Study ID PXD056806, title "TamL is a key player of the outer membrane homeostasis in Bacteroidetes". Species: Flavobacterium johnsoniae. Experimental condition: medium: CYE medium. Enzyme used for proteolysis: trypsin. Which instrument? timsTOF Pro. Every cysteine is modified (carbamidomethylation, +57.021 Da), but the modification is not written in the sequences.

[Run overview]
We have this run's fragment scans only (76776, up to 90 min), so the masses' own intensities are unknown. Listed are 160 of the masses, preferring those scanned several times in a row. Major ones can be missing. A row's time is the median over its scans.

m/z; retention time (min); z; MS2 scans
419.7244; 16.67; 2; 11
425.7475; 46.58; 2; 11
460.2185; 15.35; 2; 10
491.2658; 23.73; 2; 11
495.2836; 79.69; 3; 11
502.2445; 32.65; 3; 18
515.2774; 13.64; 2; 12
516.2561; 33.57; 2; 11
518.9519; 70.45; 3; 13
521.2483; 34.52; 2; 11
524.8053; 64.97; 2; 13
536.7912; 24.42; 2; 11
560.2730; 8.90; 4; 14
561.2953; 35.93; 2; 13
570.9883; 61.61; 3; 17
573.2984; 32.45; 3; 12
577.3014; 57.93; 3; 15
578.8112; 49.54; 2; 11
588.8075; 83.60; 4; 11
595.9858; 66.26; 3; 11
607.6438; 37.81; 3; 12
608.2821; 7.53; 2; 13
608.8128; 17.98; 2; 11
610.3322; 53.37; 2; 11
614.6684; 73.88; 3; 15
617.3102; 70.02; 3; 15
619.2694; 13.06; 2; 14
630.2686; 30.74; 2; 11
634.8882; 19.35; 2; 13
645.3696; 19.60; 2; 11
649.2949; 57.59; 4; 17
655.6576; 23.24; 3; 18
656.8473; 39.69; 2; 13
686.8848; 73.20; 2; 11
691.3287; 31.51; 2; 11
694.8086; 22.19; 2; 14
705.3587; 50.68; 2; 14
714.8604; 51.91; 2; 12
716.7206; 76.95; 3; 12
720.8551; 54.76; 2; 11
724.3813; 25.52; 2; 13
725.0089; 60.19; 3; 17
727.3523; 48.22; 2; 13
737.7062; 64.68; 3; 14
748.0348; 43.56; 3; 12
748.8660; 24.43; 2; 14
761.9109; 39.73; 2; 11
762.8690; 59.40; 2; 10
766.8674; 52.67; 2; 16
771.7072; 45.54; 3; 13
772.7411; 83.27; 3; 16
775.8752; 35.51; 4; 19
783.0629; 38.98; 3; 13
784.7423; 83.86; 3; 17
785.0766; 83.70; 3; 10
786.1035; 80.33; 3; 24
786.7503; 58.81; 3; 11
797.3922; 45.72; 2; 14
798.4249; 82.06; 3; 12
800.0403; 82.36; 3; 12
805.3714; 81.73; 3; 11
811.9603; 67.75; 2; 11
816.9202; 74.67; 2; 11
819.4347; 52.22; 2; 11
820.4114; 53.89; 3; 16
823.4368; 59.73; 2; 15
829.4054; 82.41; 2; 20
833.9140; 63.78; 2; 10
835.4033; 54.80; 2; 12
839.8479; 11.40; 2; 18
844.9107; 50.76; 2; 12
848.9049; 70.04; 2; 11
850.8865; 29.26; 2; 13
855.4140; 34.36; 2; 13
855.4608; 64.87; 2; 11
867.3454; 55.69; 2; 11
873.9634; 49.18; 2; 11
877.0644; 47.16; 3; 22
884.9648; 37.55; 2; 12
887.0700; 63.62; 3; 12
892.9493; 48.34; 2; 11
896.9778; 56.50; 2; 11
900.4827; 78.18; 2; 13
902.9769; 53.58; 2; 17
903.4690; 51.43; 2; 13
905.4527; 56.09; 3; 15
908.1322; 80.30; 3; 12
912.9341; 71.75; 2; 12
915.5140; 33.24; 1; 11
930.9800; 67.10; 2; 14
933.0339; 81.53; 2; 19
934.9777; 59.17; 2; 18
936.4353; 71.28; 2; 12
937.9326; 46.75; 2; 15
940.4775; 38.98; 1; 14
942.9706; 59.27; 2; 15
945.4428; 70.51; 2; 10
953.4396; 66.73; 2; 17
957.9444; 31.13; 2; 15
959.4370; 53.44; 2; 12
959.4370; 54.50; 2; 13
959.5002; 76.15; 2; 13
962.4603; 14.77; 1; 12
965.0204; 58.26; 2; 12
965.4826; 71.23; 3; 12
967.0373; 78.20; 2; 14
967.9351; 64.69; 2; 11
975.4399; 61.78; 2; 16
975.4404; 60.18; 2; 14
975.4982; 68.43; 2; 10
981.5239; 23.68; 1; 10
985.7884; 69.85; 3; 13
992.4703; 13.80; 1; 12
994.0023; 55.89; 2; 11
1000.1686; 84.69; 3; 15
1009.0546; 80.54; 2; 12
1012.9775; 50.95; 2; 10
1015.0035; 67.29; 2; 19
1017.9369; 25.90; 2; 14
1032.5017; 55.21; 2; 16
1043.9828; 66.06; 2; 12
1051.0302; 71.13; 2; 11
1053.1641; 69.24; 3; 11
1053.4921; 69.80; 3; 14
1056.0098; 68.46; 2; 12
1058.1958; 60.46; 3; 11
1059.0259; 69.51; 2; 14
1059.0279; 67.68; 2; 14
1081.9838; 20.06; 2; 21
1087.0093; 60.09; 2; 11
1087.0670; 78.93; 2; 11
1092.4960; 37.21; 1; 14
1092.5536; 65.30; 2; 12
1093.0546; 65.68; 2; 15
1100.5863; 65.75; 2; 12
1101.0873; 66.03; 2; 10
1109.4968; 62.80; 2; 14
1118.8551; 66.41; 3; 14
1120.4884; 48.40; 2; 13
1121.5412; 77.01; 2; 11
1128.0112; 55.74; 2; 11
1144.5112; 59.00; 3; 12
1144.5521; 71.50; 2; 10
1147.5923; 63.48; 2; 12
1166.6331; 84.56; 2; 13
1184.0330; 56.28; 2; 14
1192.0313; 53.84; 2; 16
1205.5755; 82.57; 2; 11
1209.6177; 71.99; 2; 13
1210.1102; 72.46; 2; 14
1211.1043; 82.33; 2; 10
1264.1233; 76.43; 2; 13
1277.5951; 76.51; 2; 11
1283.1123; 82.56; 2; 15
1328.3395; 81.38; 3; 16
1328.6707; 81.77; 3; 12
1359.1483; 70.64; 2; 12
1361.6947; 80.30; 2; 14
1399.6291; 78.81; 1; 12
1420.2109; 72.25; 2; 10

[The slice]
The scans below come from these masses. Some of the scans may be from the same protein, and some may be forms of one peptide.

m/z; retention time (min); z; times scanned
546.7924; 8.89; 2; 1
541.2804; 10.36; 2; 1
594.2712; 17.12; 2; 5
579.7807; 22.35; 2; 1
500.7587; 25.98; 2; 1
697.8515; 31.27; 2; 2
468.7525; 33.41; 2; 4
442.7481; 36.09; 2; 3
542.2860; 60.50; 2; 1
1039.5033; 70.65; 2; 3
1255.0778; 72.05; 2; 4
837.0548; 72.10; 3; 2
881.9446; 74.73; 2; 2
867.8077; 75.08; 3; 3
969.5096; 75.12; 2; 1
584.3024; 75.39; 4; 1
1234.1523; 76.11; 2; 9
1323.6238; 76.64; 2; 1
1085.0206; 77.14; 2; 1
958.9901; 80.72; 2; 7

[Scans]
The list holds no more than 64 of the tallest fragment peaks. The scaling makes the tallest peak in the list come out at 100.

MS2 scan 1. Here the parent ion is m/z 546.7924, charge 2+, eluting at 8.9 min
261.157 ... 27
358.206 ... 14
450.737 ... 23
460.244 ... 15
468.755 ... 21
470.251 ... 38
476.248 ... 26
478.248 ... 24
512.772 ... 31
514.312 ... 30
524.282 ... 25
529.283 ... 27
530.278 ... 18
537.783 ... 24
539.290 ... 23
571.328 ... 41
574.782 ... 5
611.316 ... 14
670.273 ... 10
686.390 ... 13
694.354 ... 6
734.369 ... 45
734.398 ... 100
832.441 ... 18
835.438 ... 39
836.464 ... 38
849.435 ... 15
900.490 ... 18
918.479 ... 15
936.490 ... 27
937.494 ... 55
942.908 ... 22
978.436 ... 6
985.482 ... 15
Call: GVTTYGRPNK
Confidence: firm
Protein: RagB/SusD domain protein (Fjoh_3126, A5FF76)
What each peak is: y2+ at 261.157, y3+ at 358.206, y8-NH3++ at 460.244, y8++ at 468.755, y4+ at 514.312, prec-H2O++ at 537.783, y5+ at 571.328, y6+ at 734.398, b8+ at 832.441, y7+ at 835.438, y8-H2O+ at 918.479, y8+ at 936.490

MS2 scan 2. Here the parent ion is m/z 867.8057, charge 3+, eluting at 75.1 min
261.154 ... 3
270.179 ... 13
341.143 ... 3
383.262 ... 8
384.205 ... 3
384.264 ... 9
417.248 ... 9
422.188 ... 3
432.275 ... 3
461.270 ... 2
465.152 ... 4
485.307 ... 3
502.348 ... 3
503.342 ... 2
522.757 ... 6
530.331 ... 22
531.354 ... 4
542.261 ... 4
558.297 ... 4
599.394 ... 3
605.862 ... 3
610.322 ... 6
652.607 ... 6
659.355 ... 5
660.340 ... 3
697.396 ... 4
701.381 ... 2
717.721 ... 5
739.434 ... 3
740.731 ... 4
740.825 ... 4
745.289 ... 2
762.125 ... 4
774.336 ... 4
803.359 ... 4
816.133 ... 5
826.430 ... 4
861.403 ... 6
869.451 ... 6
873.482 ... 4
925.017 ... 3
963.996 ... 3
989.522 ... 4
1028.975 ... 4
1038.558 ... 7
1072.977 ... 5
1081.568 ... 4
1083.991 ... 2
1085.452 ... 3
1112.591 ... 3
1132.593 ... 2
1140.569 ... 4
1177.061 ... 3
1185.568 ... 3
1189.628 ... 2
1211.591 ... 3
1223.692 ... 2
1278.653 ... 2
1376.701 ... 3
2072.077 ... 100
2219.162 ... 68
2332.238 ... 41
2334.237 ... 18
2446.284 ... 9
Call: GVILFPETQLKPYFNDGSVIHVK
Confidence: good
Protein: Hypothetical lipoprotein (Fjoh_1697, A5FJ97)
What each peak is: b3+ at 270.179, b4+ at 383.262, b5+ at 530.331, y10++ at 558.297, y7+ at 739.434, b10-NH3+ at 1081.568, y11+ at 1278.653, y18+ at 2072.077, b20+ at 2219.162, y20+ at 2332.238

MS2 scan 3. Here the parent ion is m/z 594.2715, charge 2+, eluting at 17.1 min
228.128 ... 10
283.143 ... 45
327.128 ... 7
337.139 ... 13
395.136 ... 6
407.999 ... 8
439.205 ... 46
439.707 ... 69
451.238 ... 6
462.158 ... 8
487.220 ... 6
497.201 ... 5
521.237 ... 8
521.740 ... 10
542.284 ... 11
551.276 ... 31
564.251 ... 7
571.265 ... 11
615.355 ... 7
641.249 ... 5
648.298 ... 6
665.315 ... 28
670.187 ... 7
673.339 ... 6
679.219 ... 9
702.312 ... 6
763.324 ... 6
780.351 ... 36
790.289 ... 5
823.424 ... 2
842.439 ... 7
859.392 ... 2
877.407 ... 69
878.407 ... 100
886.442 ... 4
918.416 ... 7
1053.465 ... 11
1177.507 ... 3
Call: FYPDNTSTSR
Confidence: good
Protein: RagB/SusD domain protein (Fjoh_3126, A5FF76)
What each peak is: a2+ at 283.143, PDN internal at 327.128, y8++ at 439.205, y5+ at 551.276, y6-NH3+ at 648.298, y6+ at 665.315, y7-NH3+ at 763.324, y7+ at 780.351, y8-H2O+ at 859.392, y8+ at 877.407

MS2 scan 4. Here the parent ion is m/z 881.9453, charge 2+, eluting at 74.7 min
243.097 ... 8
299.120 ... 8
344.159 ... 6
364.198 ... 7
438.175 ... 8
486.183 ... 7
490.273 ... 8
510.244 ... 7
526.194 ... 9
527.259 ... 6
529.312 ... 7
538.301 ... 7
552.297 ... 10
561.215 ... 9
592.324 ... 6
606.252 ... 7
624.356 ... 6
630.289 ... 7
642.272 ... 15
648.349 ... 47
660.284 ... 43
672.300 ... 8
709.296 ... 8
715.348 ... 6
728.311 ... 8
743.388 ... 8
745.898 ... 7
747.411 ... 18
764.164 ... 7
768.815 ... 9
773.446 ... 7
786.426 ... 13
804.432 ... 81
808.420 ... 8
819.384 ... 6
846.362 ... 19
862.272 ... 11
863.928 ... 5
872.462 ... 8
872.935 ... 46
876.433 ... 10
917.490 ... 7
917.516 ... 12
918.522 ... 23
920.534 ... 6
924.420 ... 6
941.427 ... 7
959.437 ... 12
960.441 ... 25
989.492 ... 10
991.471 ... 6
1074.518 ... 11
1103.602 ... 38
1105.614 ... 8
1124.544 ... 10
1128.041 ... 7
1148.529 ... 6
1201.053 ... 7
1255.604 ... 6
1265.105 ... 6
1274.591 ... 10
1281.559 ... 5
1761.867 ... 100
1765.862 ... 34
Call: SEGETGVWLGVGTPFAR
Confidence: good
Protein: Octanoyltransferase (lipB, A5FIL6)
What each peak is: b5-H2O+ at 486.183, y4+ at 490.273, y10++ at 552.297, b6+ at 561.215, b7-H2O+ at 642.272, y6+ at 648.349, b7+ at 660.284, y7+ at 747.411, y8-H2O+ at 786.426, y8+ at 804.432, b8+ at 846.362, prec-H2O++ at 872.935, y9+ at 917.516, b9-H2O+ at 941.427, b9+ at 959.437, y10+ at 1103.602, b13-H2O+ at 1255.604

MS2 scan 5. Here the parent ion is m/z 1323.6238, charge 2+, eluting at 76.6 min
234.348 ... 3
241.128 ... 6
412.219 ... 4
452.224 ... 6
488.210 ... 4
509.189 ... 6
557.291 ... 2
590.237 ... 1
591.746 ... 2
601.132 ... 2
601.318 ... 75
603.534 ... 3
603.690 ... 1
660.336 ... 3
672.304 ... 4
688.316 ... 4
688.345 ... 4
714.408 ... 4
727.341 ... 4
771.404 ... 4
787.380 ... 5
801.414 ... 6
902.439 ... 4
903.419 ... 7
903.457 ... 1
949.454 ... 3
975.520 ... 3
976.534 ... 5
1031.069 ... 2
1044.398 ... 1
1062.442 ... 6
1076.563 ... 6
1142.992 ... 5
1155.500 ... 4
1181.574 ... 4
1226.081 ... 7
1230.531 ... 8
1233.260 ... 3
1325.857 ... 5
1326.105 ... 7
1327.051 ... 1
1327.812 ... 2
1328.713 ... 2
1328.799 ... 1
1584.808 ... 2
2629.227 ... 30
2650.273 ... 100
Call: ANTSNTVVDCPYFTTNFIPLEDK
Confidence: good
Protein: Phosphohexomutase (Fjoh_0266, A5FNC2)
What each peak is: b5+ at 488.210, y5+ at 601.318, a7+ at 660.336, b7+ at 688.316, y6+ at 714.408, b8+ at 787.380, b9+ at 902.439, y8+ at 975.520, b10+ at 1062.442, y9+ at 1076.563, y13+ at 1584.808

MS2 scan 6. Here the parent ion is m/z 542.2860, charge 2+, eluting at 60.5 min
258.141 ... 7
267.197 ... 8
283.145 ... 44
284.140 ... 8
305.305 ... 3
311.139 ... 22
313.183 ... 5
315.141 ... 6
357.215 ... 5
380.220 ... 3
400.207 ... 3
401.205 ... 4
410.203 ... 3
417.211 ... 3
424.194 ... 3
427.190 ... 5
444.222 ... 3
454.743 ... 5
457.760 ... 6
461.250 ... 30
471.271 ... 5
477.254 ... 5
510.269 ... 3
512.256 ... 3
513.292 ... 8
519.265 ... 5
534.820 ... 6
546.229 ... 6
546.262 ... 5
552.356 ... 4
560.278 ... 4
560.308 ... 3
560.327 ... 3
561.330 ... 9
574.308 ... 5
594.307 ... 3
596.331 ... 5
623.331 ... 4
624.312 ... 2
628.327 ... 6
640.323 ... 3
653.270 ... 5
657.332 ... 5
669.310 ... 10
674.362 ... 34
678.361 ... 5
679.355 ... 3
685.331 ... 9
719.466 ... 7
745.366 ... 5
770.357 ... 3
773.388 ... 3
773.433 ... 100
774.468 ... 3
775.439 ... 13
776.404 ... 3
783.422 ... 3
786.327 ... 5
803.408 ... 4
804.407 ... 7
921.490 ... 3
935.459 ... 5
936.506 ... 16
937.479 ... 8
Call: FYVNVWQK
Confidence: firm
Protein: Glutamine cyclotransferase (Fjoh_4569, A5FB48)
What each peak is: y2-NH3+ at 258.141, a2+ at 283.145, b2+ at 311.139, b3+ at 410.203, y3-NH3+ at 444.222, y3+ at 461.250, y4+ at 560.327, y5-NH3+ at 657.332, y5+ at 674.362, y6+ at 773.433, y7+ at 936.506

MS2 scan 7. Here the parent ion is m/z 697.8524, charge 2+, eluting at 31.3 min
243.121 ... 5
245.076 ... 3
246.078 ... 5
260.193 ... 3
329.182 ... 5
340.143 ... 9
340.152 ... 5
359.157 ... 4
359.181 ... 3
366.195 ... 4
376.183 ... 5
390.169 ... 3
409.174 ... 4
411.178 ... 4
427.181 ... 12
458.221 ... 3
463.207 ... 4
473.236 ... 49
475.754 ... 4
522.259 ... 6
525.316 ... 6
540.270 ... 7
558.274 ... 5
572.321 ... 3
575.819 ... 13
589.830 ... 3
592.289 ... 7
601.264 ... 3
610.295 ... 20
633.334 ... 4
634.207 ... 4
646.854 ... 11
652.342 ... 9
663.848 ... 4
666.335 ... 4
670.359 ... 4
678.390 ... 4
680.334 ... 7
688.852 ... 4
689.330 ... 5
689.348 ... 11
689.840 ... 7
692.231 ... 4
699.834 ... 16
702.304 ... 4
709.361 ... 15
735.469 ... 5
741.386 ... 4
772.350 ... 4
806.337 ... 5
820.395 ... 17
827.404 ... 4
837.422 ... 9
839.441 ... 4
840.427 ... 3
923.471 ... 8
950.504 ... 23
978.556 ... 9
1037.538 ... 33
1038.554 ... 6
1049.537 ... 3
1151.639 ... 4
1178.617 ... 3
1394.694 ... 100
Call: EDLSIQVHPNDK
Confidence: firm
Protein: Phosphohexomutase (Fjoh_0266, A5FNC2)
What each peak is: b2+ at 245.076, SIQ internal at 329.182, b3-H2O+ at 340.152, y3-NH3+ at 359.157, y3+ at 376.183, b4-H2O+ at 427.181, y4+ at 473.236, y8++ at 475.754, b5-H2O+ at 540.270, b5+ at 558.274, y10++ at 575.819, y5-H2O+ at 592.289, y5+ at 610.295, y11++ at 633.334, prec-H2O++ at 688.852, prec-NH3++ at 689.330, y6+ at 709.361, y7-NH3+ at 820.395, y7+ at 837.422, y8+ at 950.504, y9+ at 1037.538, prec+ at 1394.694

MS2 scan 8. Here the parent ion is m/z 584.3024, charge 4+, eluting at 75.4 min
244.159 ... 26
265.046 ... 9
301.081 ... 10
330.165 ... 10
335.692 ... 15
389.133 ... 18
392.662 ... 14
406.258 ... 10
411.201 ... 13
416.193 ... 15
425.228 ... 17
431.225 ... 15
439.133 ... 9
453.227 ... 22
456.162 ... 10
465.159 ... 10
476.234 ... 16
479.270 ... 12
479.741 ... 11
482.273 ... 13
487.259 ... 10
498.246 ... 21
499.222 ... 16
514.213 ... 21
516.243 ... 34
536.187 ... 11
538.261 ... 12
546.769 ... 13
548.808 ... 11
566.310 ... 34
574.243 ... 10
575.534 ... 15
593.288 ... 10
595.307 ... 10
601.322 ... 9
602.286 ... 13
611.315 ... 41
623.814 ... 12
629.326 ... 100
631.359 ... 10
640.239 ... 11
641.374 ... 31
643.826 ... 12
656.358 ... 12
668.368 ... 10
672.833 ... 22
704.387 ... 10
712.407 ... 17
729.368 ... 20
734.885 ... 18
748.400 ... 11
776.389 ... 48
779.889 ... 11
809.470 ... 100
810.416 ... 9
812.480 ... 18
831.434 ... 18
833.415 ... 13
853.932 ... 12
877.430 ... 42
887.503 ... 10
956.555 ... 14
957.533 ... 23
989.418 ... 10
Call: KGENSLFTIDDSAFPAHFLPK
Confidence: good
Protein: Glutamine cyclotransferase (Fjoh_4569, A5FB48)
What each peak is: TID internal at 330.165, b4-H2O+ at 411.201, b9-NH3++ at 487.259, b5-NH3+ at 499.222, b5+ at 516.243, y10-H2O++ at 548.808, b11-NH3++ at 602.286, b6-H2O+ at 611.315, b6+ at 629.326, y5+ at 641.374, y12++ at 672.833, y6+ at 712.407, y13++ at 729.368, b7+ at 776.389, y14++ at 779.889, y7+ at 809.470, b8+ at 877.430

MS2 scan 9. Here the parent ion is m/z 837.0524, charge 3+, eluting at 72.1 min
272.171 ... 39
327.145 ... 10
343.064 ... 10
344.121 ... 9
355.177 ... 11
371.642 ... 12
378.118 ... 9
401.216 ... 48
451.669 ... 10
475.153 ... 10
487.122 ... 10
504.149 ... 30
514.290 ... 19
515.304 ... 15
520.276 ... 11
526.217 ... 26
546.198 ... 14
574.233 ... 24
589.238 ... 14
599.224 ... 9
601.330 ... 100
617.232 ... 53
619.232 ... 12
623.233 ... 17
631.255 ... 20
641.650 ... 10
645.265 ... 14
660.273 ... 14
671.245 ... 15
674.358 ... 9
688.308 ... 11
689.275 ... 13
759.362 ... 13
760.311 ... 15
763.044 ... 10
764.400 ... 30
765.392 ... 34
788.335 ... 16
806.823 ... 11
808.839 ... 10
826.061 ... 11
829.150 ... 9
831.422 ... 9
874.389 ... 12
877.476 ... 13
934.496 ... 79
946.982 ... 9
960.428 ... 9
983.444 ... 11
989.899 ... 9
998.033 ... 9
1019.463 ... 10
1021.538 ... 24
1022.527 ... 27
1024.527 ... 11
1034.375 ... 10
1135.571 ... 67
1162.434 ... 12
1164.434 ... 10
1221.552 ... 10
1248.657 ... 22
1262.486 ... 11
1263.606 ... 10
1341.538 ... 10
Call: NNDCIAACDQVINSGLYSIEPR
Confidence: firm
Protein: RagB/SusD domain protein (Fjoh_3126, A5FF76)
What each peak is: y2+ at 272.171, b3+ at 344.121, y3+ at 401.216, b4-NH3+ at 487.122, b4+ at 504.149, y4+ at 514.290, a5+ at 589.238, b5-H2O+ at 599.224, y5+ at 601.330, b5+ at 617.232, b6-NH3+ at 671.245, y12++ at 674.358, y6+ at 764.400, y7+ at 877.476, y8+ at 934.496, y9+ at 1021.538, b9+ at 1034.375, y10+ at 1135.571, b10+ at 1162.434, y11+ at 1248.657

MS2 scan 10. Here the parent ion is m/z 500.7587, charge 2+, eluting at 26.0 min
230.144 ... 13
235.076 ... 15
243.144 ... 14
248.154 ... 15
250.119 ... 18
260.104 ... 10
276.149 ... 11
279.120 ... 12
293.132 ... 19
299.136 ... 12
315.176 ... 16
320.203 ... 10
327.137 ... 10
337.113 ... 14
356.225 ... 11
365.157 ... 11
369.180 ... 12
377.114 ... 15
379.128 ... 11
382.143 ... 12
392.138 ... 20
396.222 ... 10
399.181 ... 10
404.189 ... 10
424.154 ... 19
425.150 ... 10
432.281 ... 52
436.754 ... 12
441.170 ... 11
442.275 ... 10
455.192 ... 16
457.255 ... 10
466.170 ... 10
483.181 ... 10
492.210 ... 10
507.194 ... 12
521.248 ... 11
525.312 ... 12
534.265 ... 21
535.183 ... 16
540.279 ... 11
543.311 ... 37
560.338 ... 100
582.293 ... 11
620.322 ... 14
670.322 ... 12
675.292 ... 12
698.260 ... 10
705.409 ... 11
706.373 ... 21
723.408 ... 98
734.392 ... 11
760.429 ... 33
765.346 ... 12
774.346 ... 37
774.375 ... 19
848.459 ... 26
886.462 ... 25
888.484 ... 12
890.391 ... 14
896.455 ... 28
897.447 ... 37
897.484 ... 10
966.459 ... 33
Call: NYYQIATK
Confidence: firm
Protein: Hypothetical lipoprotein (Fjoh_1697, A5FJ97)
What each peak is: a2+ at 250.119, b2-H2O+ at 260.104, b3-NH3+ at 424.154, y4+ at 432.281, b3+ at 441.170, YYQ internal at 455.192, y5-NH3+ at 543.311, y5+ at 560.338, y6-NH3+ at 706.373, y6+ at 723.408, y7+ at 886.462

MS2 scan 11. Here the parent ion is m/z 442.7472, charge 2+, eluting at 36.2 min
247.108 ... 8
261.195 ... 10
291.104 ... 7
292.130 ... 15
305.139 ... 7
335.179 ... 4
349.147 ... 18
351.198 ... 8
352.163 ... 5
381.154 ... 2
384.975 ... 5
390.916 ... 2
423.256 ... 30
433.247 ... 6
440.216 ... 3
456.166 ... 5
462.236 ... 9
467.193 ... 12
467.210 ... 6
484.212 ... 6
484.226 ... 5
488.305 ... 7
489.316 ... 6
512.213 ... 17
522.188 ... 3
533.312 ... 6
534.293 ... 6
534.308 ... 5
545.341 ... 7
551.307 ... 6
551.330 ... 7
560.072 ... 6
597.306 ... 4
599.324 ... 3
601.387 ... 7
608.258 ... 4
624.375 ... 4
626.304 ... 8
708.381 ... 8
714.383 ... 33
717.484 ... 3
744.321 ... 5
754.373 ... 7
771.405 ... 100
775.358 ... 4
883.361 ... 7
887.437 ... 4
Call: LGYQYLK
Confidence: firm
Protein: Glutamine cyclotransferase (Fjoh_4569, A5FB48)
What each peak is: YQ internal at 292.130, y3+ at 423.256, b4+ at 462.236, GYQY internal at 512.213, y4-H2O+ at 533.312, y4-NH3+ at 534.293, y5+ at 714.383, y6-NH3+ at 754.373, y6+ at 771.405

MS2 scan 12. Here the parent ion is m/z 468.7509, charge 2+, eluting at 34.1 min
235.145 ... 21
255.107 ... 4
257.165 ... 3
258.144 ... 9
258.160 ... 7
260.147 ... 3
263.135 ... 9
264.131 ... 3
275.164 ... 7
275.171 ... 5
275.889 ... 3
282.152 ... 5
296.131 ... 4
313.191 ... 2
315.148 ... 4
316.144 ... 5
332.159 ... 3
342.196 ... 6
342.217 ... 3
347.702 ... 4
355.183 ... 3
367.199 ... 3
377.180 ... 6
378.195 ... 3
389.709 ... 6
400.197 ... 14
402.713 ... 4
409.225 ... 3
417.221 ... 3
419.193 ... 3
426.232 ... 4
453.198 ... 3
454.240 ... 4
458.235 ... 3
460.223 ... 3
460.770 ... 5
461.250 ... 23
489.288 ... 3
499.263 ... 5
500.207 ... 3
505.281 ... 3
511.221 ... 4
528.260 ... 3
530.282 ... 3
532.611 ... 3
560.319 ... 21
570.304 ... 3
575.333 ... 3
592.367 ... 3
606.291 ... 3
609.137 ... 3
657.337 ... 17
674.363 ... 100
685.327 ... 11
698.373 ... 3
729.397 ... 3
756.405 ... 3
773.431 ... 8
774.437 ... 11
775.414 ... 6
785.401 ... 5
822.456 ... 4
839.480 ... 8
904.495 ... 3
Against scan 6, this peptide measures about 147.07 Da lighter. Shared peaks include scan 6's y3+, y4+, y5+ and y6+.
Call: YVNVWQK
Confidence: firm
Protein: Glutamine cyclotransferase (Fjoh_4569, A5FB48)
What each peak is: a2+ at 235.145, y2-NH3+ at 258.144, y2+ at 275.171, WQ internal at 315.148, b3+ at 377.180, NVW internal at 400.197, b4-H2O+ at 458.235, y3+ at 461.250, VNVW internal at 499.263, NVWQ internal at 528.260, y4+ at 560.319, y5-NH3+ at 657.337, y5+ at 674.363, y6-NH3+ at 756.405, y6+ at 773.431

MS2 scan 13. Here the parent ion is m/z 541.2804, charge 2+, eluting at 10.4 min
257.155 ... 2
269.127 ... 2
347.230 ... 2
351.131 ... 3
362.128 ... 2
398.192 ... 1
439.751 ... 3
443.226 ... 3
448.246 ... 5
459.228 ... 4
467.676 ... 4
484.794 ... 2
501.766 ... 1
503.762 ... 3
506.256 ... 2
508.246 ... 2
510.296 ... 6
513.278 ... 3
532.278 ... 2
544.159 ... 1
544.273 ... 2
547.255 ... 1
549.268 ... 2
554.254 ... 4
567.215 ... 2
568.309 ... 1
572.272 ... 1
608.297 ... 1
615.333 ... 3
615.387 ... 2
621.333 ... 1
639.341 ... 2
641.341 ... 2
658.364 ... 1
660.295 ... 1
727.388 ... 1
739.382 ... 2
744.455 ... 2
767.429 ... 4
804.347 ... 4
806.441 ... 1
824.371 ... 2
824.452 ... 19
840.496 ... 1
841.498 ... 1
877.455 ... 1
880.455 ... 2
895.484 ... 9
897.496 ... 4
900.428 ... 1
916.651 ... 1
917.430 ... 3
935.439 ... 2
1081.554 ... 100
Call: GEAGKEYSIK
Confidence: firm
Protein: Hypothetical lipoprotein (Fjoh_1697, A5FJ97)
What each peak is: y3+ at 347.230, b5+ at 443.226, y8++ at 448.246, b9-H2O++ at 459.228, y9-H2O++ at 503.762, y4+ at 510.296, prec-H2O++ at 532.278, a6+ at 544.273, b6-H2O+ at 554.254, b6+ at 572.272, y5-H2O+ at 621.333, y5+ at 639.341, y6+ at 767.429, b8-H2O+ at 804.347, y7-H2O+ at 806.441, y7+ at 824.452, y8+ at 895.484, b9-H2O+ at 917.430, b9+ at 935.439, prec+ at 1081.554

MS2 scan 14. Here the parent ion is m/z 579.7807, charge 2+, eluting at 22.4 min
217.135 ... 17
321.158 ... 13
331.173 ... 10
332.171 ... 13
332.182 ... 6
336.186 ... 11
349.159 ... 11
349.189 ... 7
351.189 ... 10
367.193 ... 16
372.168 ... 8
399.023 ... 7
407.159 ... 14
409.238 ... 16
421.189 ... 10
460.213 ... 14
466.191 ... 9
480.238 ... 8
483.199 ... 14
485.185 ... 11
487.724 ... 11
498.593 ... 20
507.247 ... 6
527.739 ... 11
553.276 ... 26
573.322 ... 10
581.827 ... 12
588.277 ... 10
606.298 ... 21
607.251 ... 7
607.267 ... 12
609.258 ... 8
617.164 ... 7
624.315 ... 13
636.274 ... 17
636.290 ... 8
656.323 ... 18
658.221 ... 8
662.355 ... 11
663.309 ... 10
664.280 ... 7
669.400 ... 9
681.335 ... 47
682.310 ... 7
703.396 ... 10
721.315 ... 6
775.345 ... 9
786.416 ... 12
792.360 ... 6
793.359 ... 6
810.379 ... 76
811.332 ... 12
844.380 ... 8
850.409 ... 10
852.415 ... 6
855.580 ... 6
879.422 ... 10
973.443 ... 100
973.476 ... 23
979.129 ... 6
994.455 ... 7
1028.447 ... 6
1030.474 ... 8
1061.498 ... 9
Call: GKYEGAWGYK
Confidence: firm
Protein: RagB/SusD domain protein (Fjoh_3126, A5FF76)
What each peak is: b3-H2O+ at 331.173, b3+ at 349.189, y3+ at 367.193, GAWG internal at 372.168, b4-H2O+ at 460.213, y4+ at 553.276, b6-H2O+ at 588.277, b6+ at 606.298, y5+ at 624.315, y6+ at 681.335, b7-NH3+ at 775.345, b7+ at 792.360, y7-NH3+ at 793.359, y7+ at 810.379, y8+ at 973.443, b9-H2O+ at 994.455

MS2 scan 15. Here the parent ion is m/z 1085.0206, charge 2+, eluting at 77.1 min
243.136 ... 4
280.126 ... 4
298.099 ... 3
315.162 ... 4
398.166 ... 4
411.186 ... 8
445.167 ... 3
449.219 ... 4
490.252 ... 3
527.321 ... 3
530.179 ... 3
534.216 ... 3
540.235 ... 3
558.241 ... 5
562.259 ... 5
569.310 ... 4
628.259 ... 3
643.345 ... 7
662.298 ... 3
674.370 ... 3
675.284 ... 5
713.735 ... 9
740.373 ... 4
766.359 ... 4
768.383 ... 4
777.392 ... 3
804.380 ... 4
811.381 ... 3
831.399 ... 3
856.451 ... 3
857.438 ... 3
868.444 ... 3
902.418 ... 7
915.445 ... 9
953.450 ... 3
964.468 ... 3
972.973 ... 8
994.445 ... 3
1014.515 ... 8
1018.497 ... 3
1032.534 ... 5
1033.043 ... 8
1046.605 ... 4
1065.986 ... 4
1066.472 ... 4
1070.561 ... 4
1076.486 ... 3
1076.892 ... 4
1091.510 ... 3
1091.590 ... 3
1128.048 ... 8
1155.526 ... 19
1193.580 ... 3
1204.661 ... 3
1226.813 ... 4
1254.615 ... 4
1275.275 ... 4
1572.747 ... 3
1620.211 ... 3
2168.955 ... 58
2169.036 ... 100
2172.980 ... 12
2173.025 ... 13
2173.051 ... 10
Call: IEGEEPIFVPSFYGNLDDK
Confidence: good
Protein: Hypothetical lipoprotein (Fjoh_1697, A5FJ97)
What each peak is: b2+ at 243.136, b4-H2O+ at 411.186, y4+ at 490.252, b5-H2O+ at 540.235, b5+ at 558.241, b7+ at 768.383, b8+ at 915.445, y8-H2O+ at 953.450, b9+ at 1014.515, y10+ at 1155.526, y11+ at 1254.615, prec+ at 2169.036

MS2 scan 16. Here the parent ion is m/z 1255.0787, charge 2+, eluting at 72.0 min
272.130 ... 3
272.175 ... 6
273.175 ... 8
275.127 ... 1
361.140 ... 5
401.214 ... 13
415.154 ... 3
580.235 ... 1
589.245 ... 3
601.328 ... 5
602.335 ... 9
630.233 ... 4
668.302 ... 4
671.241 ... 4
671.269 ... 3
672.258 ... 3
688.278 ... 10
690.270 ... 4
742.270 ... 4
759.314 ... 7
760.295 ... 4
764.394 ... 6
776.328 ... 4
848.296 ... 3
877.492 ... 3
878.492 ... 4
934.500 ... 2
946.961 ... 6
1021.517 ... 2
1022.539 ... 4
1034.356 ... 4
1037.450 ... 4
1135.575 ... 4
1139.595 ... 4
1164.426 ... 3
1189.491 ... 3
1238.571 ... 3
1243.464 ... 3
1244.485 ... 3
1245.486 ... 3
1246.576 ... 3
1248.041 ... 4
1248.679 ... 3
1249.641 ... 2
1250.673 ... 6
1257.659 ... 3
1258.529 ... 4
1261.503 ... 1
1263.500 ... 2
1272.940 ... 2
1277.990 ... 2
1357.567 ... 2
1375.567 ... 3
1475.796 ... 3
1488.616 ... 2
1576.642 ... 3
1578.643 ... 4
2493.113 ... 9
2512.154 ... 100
Same neutral mass as scan 9, in a different charge state and at about the same time. Shared peaks include that scan's y3+, y5+, y6+, y7+, y8+, y9+, y10+ and y11+.
Call: NNDCIAACDQVINSGLYSIEPR
Confidence: firm
Protein: RagB/SusD domain protein (Fjoh_3126, A5FF76)
What each peak is: y2+ at 272.175, y3+ at 401.214, y5+ at 601.328, b6-NH3+ at 671.241, b6+ at 688.278, b7-NH3+ at 742.270, b7+ at 759.314, y6+ at 764.394, y7+ at 877.492, y8+ at 934.500, y17++ at 946.961, y9+ at 1021.517, b9+ at 1034.356, y10+ at 1135.575, b11-H2O+ at 1243.464, b11-NH3+ at 1244.485, b11-NH3+ isotope at 1245.486, prec-NH3++ at 1246.576, y11+ at 1248.679, b11+ at 1261.503, b12-NH3+ at 1357.567, y13+ at 1475.796, b13+ at 1488.616

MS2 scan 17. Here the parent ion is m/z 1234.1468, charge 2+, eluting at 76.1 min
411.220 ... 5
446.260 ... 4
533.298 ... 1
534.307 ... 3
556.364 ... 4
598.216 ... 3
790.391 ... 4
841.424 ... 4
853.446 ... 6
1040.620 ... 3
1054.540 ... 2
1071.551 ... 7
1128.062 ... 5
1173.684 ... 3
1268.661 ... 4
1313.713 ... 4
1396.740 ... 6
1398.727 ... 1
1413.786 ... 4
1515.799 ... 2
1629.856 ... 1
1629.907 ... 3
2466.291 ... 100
Call: not identified

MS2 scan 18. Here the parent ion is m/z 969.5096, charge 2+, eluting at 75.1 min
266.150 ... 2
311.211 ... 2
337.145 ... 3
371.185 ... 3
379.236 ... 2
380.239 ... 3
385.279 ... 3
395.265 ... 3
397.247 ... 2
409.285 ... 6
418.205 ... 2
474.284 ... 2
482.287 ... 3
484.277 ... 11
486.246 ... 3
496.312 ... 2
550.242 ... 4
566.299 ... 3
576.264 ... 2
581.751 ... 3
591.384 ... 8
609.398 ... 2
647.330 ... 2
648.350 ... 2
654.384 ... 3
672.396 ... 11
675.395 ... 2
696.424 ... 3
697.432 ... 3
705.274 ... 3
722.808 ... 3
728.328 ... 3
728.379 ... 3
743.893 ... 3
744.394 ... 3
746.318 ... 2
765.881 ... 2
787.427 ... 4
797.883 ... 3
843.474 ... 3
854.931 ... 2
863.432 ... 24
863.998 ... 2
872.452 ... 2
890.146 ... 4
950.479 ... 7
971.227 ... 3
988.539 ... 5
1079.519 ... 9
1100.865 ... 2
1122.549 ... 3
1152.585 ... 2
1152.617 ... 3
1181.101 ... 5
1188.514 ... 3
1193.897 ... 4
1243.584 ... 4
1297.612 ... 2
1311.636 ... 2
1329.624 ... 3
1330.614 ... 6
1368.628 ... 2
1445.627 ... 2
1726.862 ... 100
Call: IVPVSISYEYDPTDVLK
Confidence: firm
Protein: 1-acyl-sn-glycerol-3-phosphate acyltransferase (SAMN05444388_101670, A0A1M5H237)
What each peak is: PVSI internal at 397.247, b4+ at 409.285, y4+ at 474.284, PVSIS internal at 484.277, b5+ at 496.312, b6-H2O+ at 591.384, b6+ at 609.398, y6-H2O+ at 654.384, y6+ at 672.396, b7+ at 696.424, y7+ at 787.427, y15-NH3++ at 854.931, y15++ at 863.432, y8+ at 950.479, b9+ at 988.539, y9+ at 1079.519, y11-H2O+ at 1311.636, y11+ at 1329.624

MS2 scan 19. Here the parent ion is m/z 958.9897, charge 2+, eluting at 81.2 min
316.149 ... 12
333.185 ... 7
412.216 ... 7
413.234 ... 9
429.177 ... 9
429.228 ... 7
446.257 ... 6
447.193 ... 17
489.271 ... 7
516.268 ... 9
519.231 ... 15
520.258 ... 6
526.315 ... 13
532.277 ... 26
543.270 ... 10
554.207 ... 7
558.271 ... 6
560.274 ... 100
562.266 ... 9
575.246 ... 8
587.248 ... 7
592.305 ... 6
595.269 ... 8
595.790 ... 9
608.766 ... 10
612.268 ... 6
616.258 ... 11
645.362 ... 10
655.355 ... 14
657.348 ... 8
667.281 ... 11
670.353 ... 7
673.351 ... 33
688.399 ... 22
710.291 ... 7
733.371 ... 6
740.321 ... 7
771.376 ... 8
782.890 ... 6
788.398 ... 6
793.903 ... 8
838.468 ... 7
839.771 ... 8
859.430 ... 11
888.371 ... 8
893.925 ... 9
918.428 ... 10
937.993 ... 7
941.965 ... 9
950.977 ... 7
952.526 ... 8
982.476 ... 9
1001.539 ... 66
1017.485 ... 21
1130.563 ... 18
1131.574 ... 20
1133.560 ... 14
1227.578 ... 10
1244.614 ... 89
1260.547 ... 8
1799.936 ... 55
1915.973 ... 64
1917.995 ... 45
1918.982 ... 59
Call: SLMDLINETPDEILGTR
Confidence: firm
Protein: Phosphohexomutase (Fjoh_0266, A5FNC2)
What each peak is: y3+ at 333.185, b4-H2O+ at 429.177, b4+ at 447.193, a5+ at 532.277, b5+ at 560.274, a6+ at 645.362, b6-H2O+ at 655.355, y12-H2O++ at 670.353, b6+ at 673.351, y6+ at 688.399, y9+ at 1001.539, b9+ at 1017.485, y10+ at 1130.563, y10+ isotope at 1131.574, y11-NH3+ at 1227.578, y11+ at 1244.614

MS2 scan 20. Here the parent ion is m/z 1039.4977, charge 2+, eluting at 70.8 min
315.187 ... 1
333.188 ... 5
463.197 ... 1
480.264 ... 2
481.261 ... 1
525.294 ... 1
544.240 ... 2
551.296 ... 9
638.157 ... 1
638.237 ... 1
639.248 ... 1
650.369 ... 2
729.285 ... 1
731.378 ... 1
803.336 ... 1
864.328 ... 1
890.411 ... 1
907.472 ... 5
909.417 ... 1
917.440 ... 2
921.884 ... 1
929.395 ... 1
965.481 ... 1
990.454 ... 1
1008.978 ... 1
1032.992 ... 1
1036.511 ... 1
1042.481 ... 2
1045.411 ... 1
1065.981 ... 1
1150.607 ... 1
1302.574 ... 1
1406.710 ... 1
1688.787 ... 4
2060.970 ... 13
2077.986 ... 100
Call: IDNSNQEQLEEQVAFWK
Confidence: firm
Protein: GTPase Era (era, A0A1M5UDU2)
What each peak is: y2+ at 333.188, y3+ at 480.264, b5+ at 544.240, y4+ at 551.296, y5+ at 650.369, y7+ at 907.472, b8+ at 929.395, y8+ at 1036.511, b9+ at 1042.481, y11+ at 1406.710, prec+ at 2077.986

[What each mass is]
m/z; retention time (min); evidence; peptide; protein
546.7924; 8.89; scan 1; GVTTYGRPNK; RagB/SusD domain protein (A5FF76)
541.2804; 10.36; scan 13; GEAGKEYSIK; Hypothetical lipoprotein (A5FJ97)
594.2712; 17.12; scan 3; FYPDNTSTSR; RagB/SusD domain protein (A5FF76)
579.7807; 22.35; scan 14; GKYEGAWGYK; RagB/SusD domain protein (A5FF76)
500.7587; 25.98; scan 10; NYYQIATK; Hypothetical lipoprotein (A5FJ97)
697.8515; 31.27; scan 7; EDLSIQVHPNDK; Phosphohexomutase (A5FNC2)
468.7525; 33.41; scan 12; YVNVWQK; Glutamine cyclotransferase (A5FB48)
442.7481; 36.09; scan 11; LGYQYLK; Glutamine cyclotransferase (A5FB48)
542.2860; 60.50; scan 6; FYVNVWQK; Glutamine cyclotransferase (A5FB48)
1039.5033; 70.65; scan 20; IDNSNQEQLEEQVAFWK; era
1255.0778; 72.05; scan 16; NNDCIAACDQVINSGLYSIEPR; RagB/SusD domain protein (A5FF76)
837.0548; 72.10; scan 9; NNDCIAACDQVINSGLYSIEPR; RagB/SusD domain protein (A5FF76)
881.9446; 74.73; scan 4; SEGETGVWLGVGTPFAR; lipB
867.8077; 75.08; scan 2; GVILFPETQLKPYFNDGSVIHVK; Hypothetical lipoprotein (A5FJ97)
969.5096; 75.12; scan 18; IVPVSISYEYDPTDVLK; 1-acyl-sn-glycerol-3-phosphate acyltransferase (A0A1M5H237)
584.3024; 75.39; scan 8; KGENSLFTIDDSAFPAHFLPK; Glutamine cyclotransferase (A5FB48)
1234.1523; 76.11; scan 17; unassigned; -
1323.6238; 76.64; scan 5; ANTSNTVVDCPYFTTNFIPLEDK; Phosphohexomutase (A5FNC2)
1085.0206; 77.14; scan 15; IEGEEPIFVPSFYGNLDDK; Hypothetical lipoprotein (A5FJ97)
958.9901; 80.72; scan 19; SLMDLINETPDEILGTR; Phosphohexomutase (A5FNC2)

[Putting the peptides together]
- Scans 1, 3, 9, 14 and 16: 4 peptides of RagB/SusD domain protein (Fjoh_3126, A5FF76). These scans cover residues 200-209, 232-253, 409-418 and 499-508 of its 537 residues.
- Scans 2, 10, 13 and 15: 4 peptides of Hypothetical lipoprotein (Fjoh_1697, A5FJ97). These scans cover residues 104-113, 162-188 and 202-224 of its 284 residues.
- Scans 5, 7 and 19: 3 peptides of Phosphohexomutase (Fjoh_0266, A5FNC2). These scans cover residues 62-78, 98-109 and 240-262 of its 322 residues.
- Scans 6, 8, 11 and 12: 4 peptides of Glutamine cyclotransferase (Fjoh_4569, A5FB48). These scans cover residues 24-44, 89-95 and 279-286 of its 349 residues.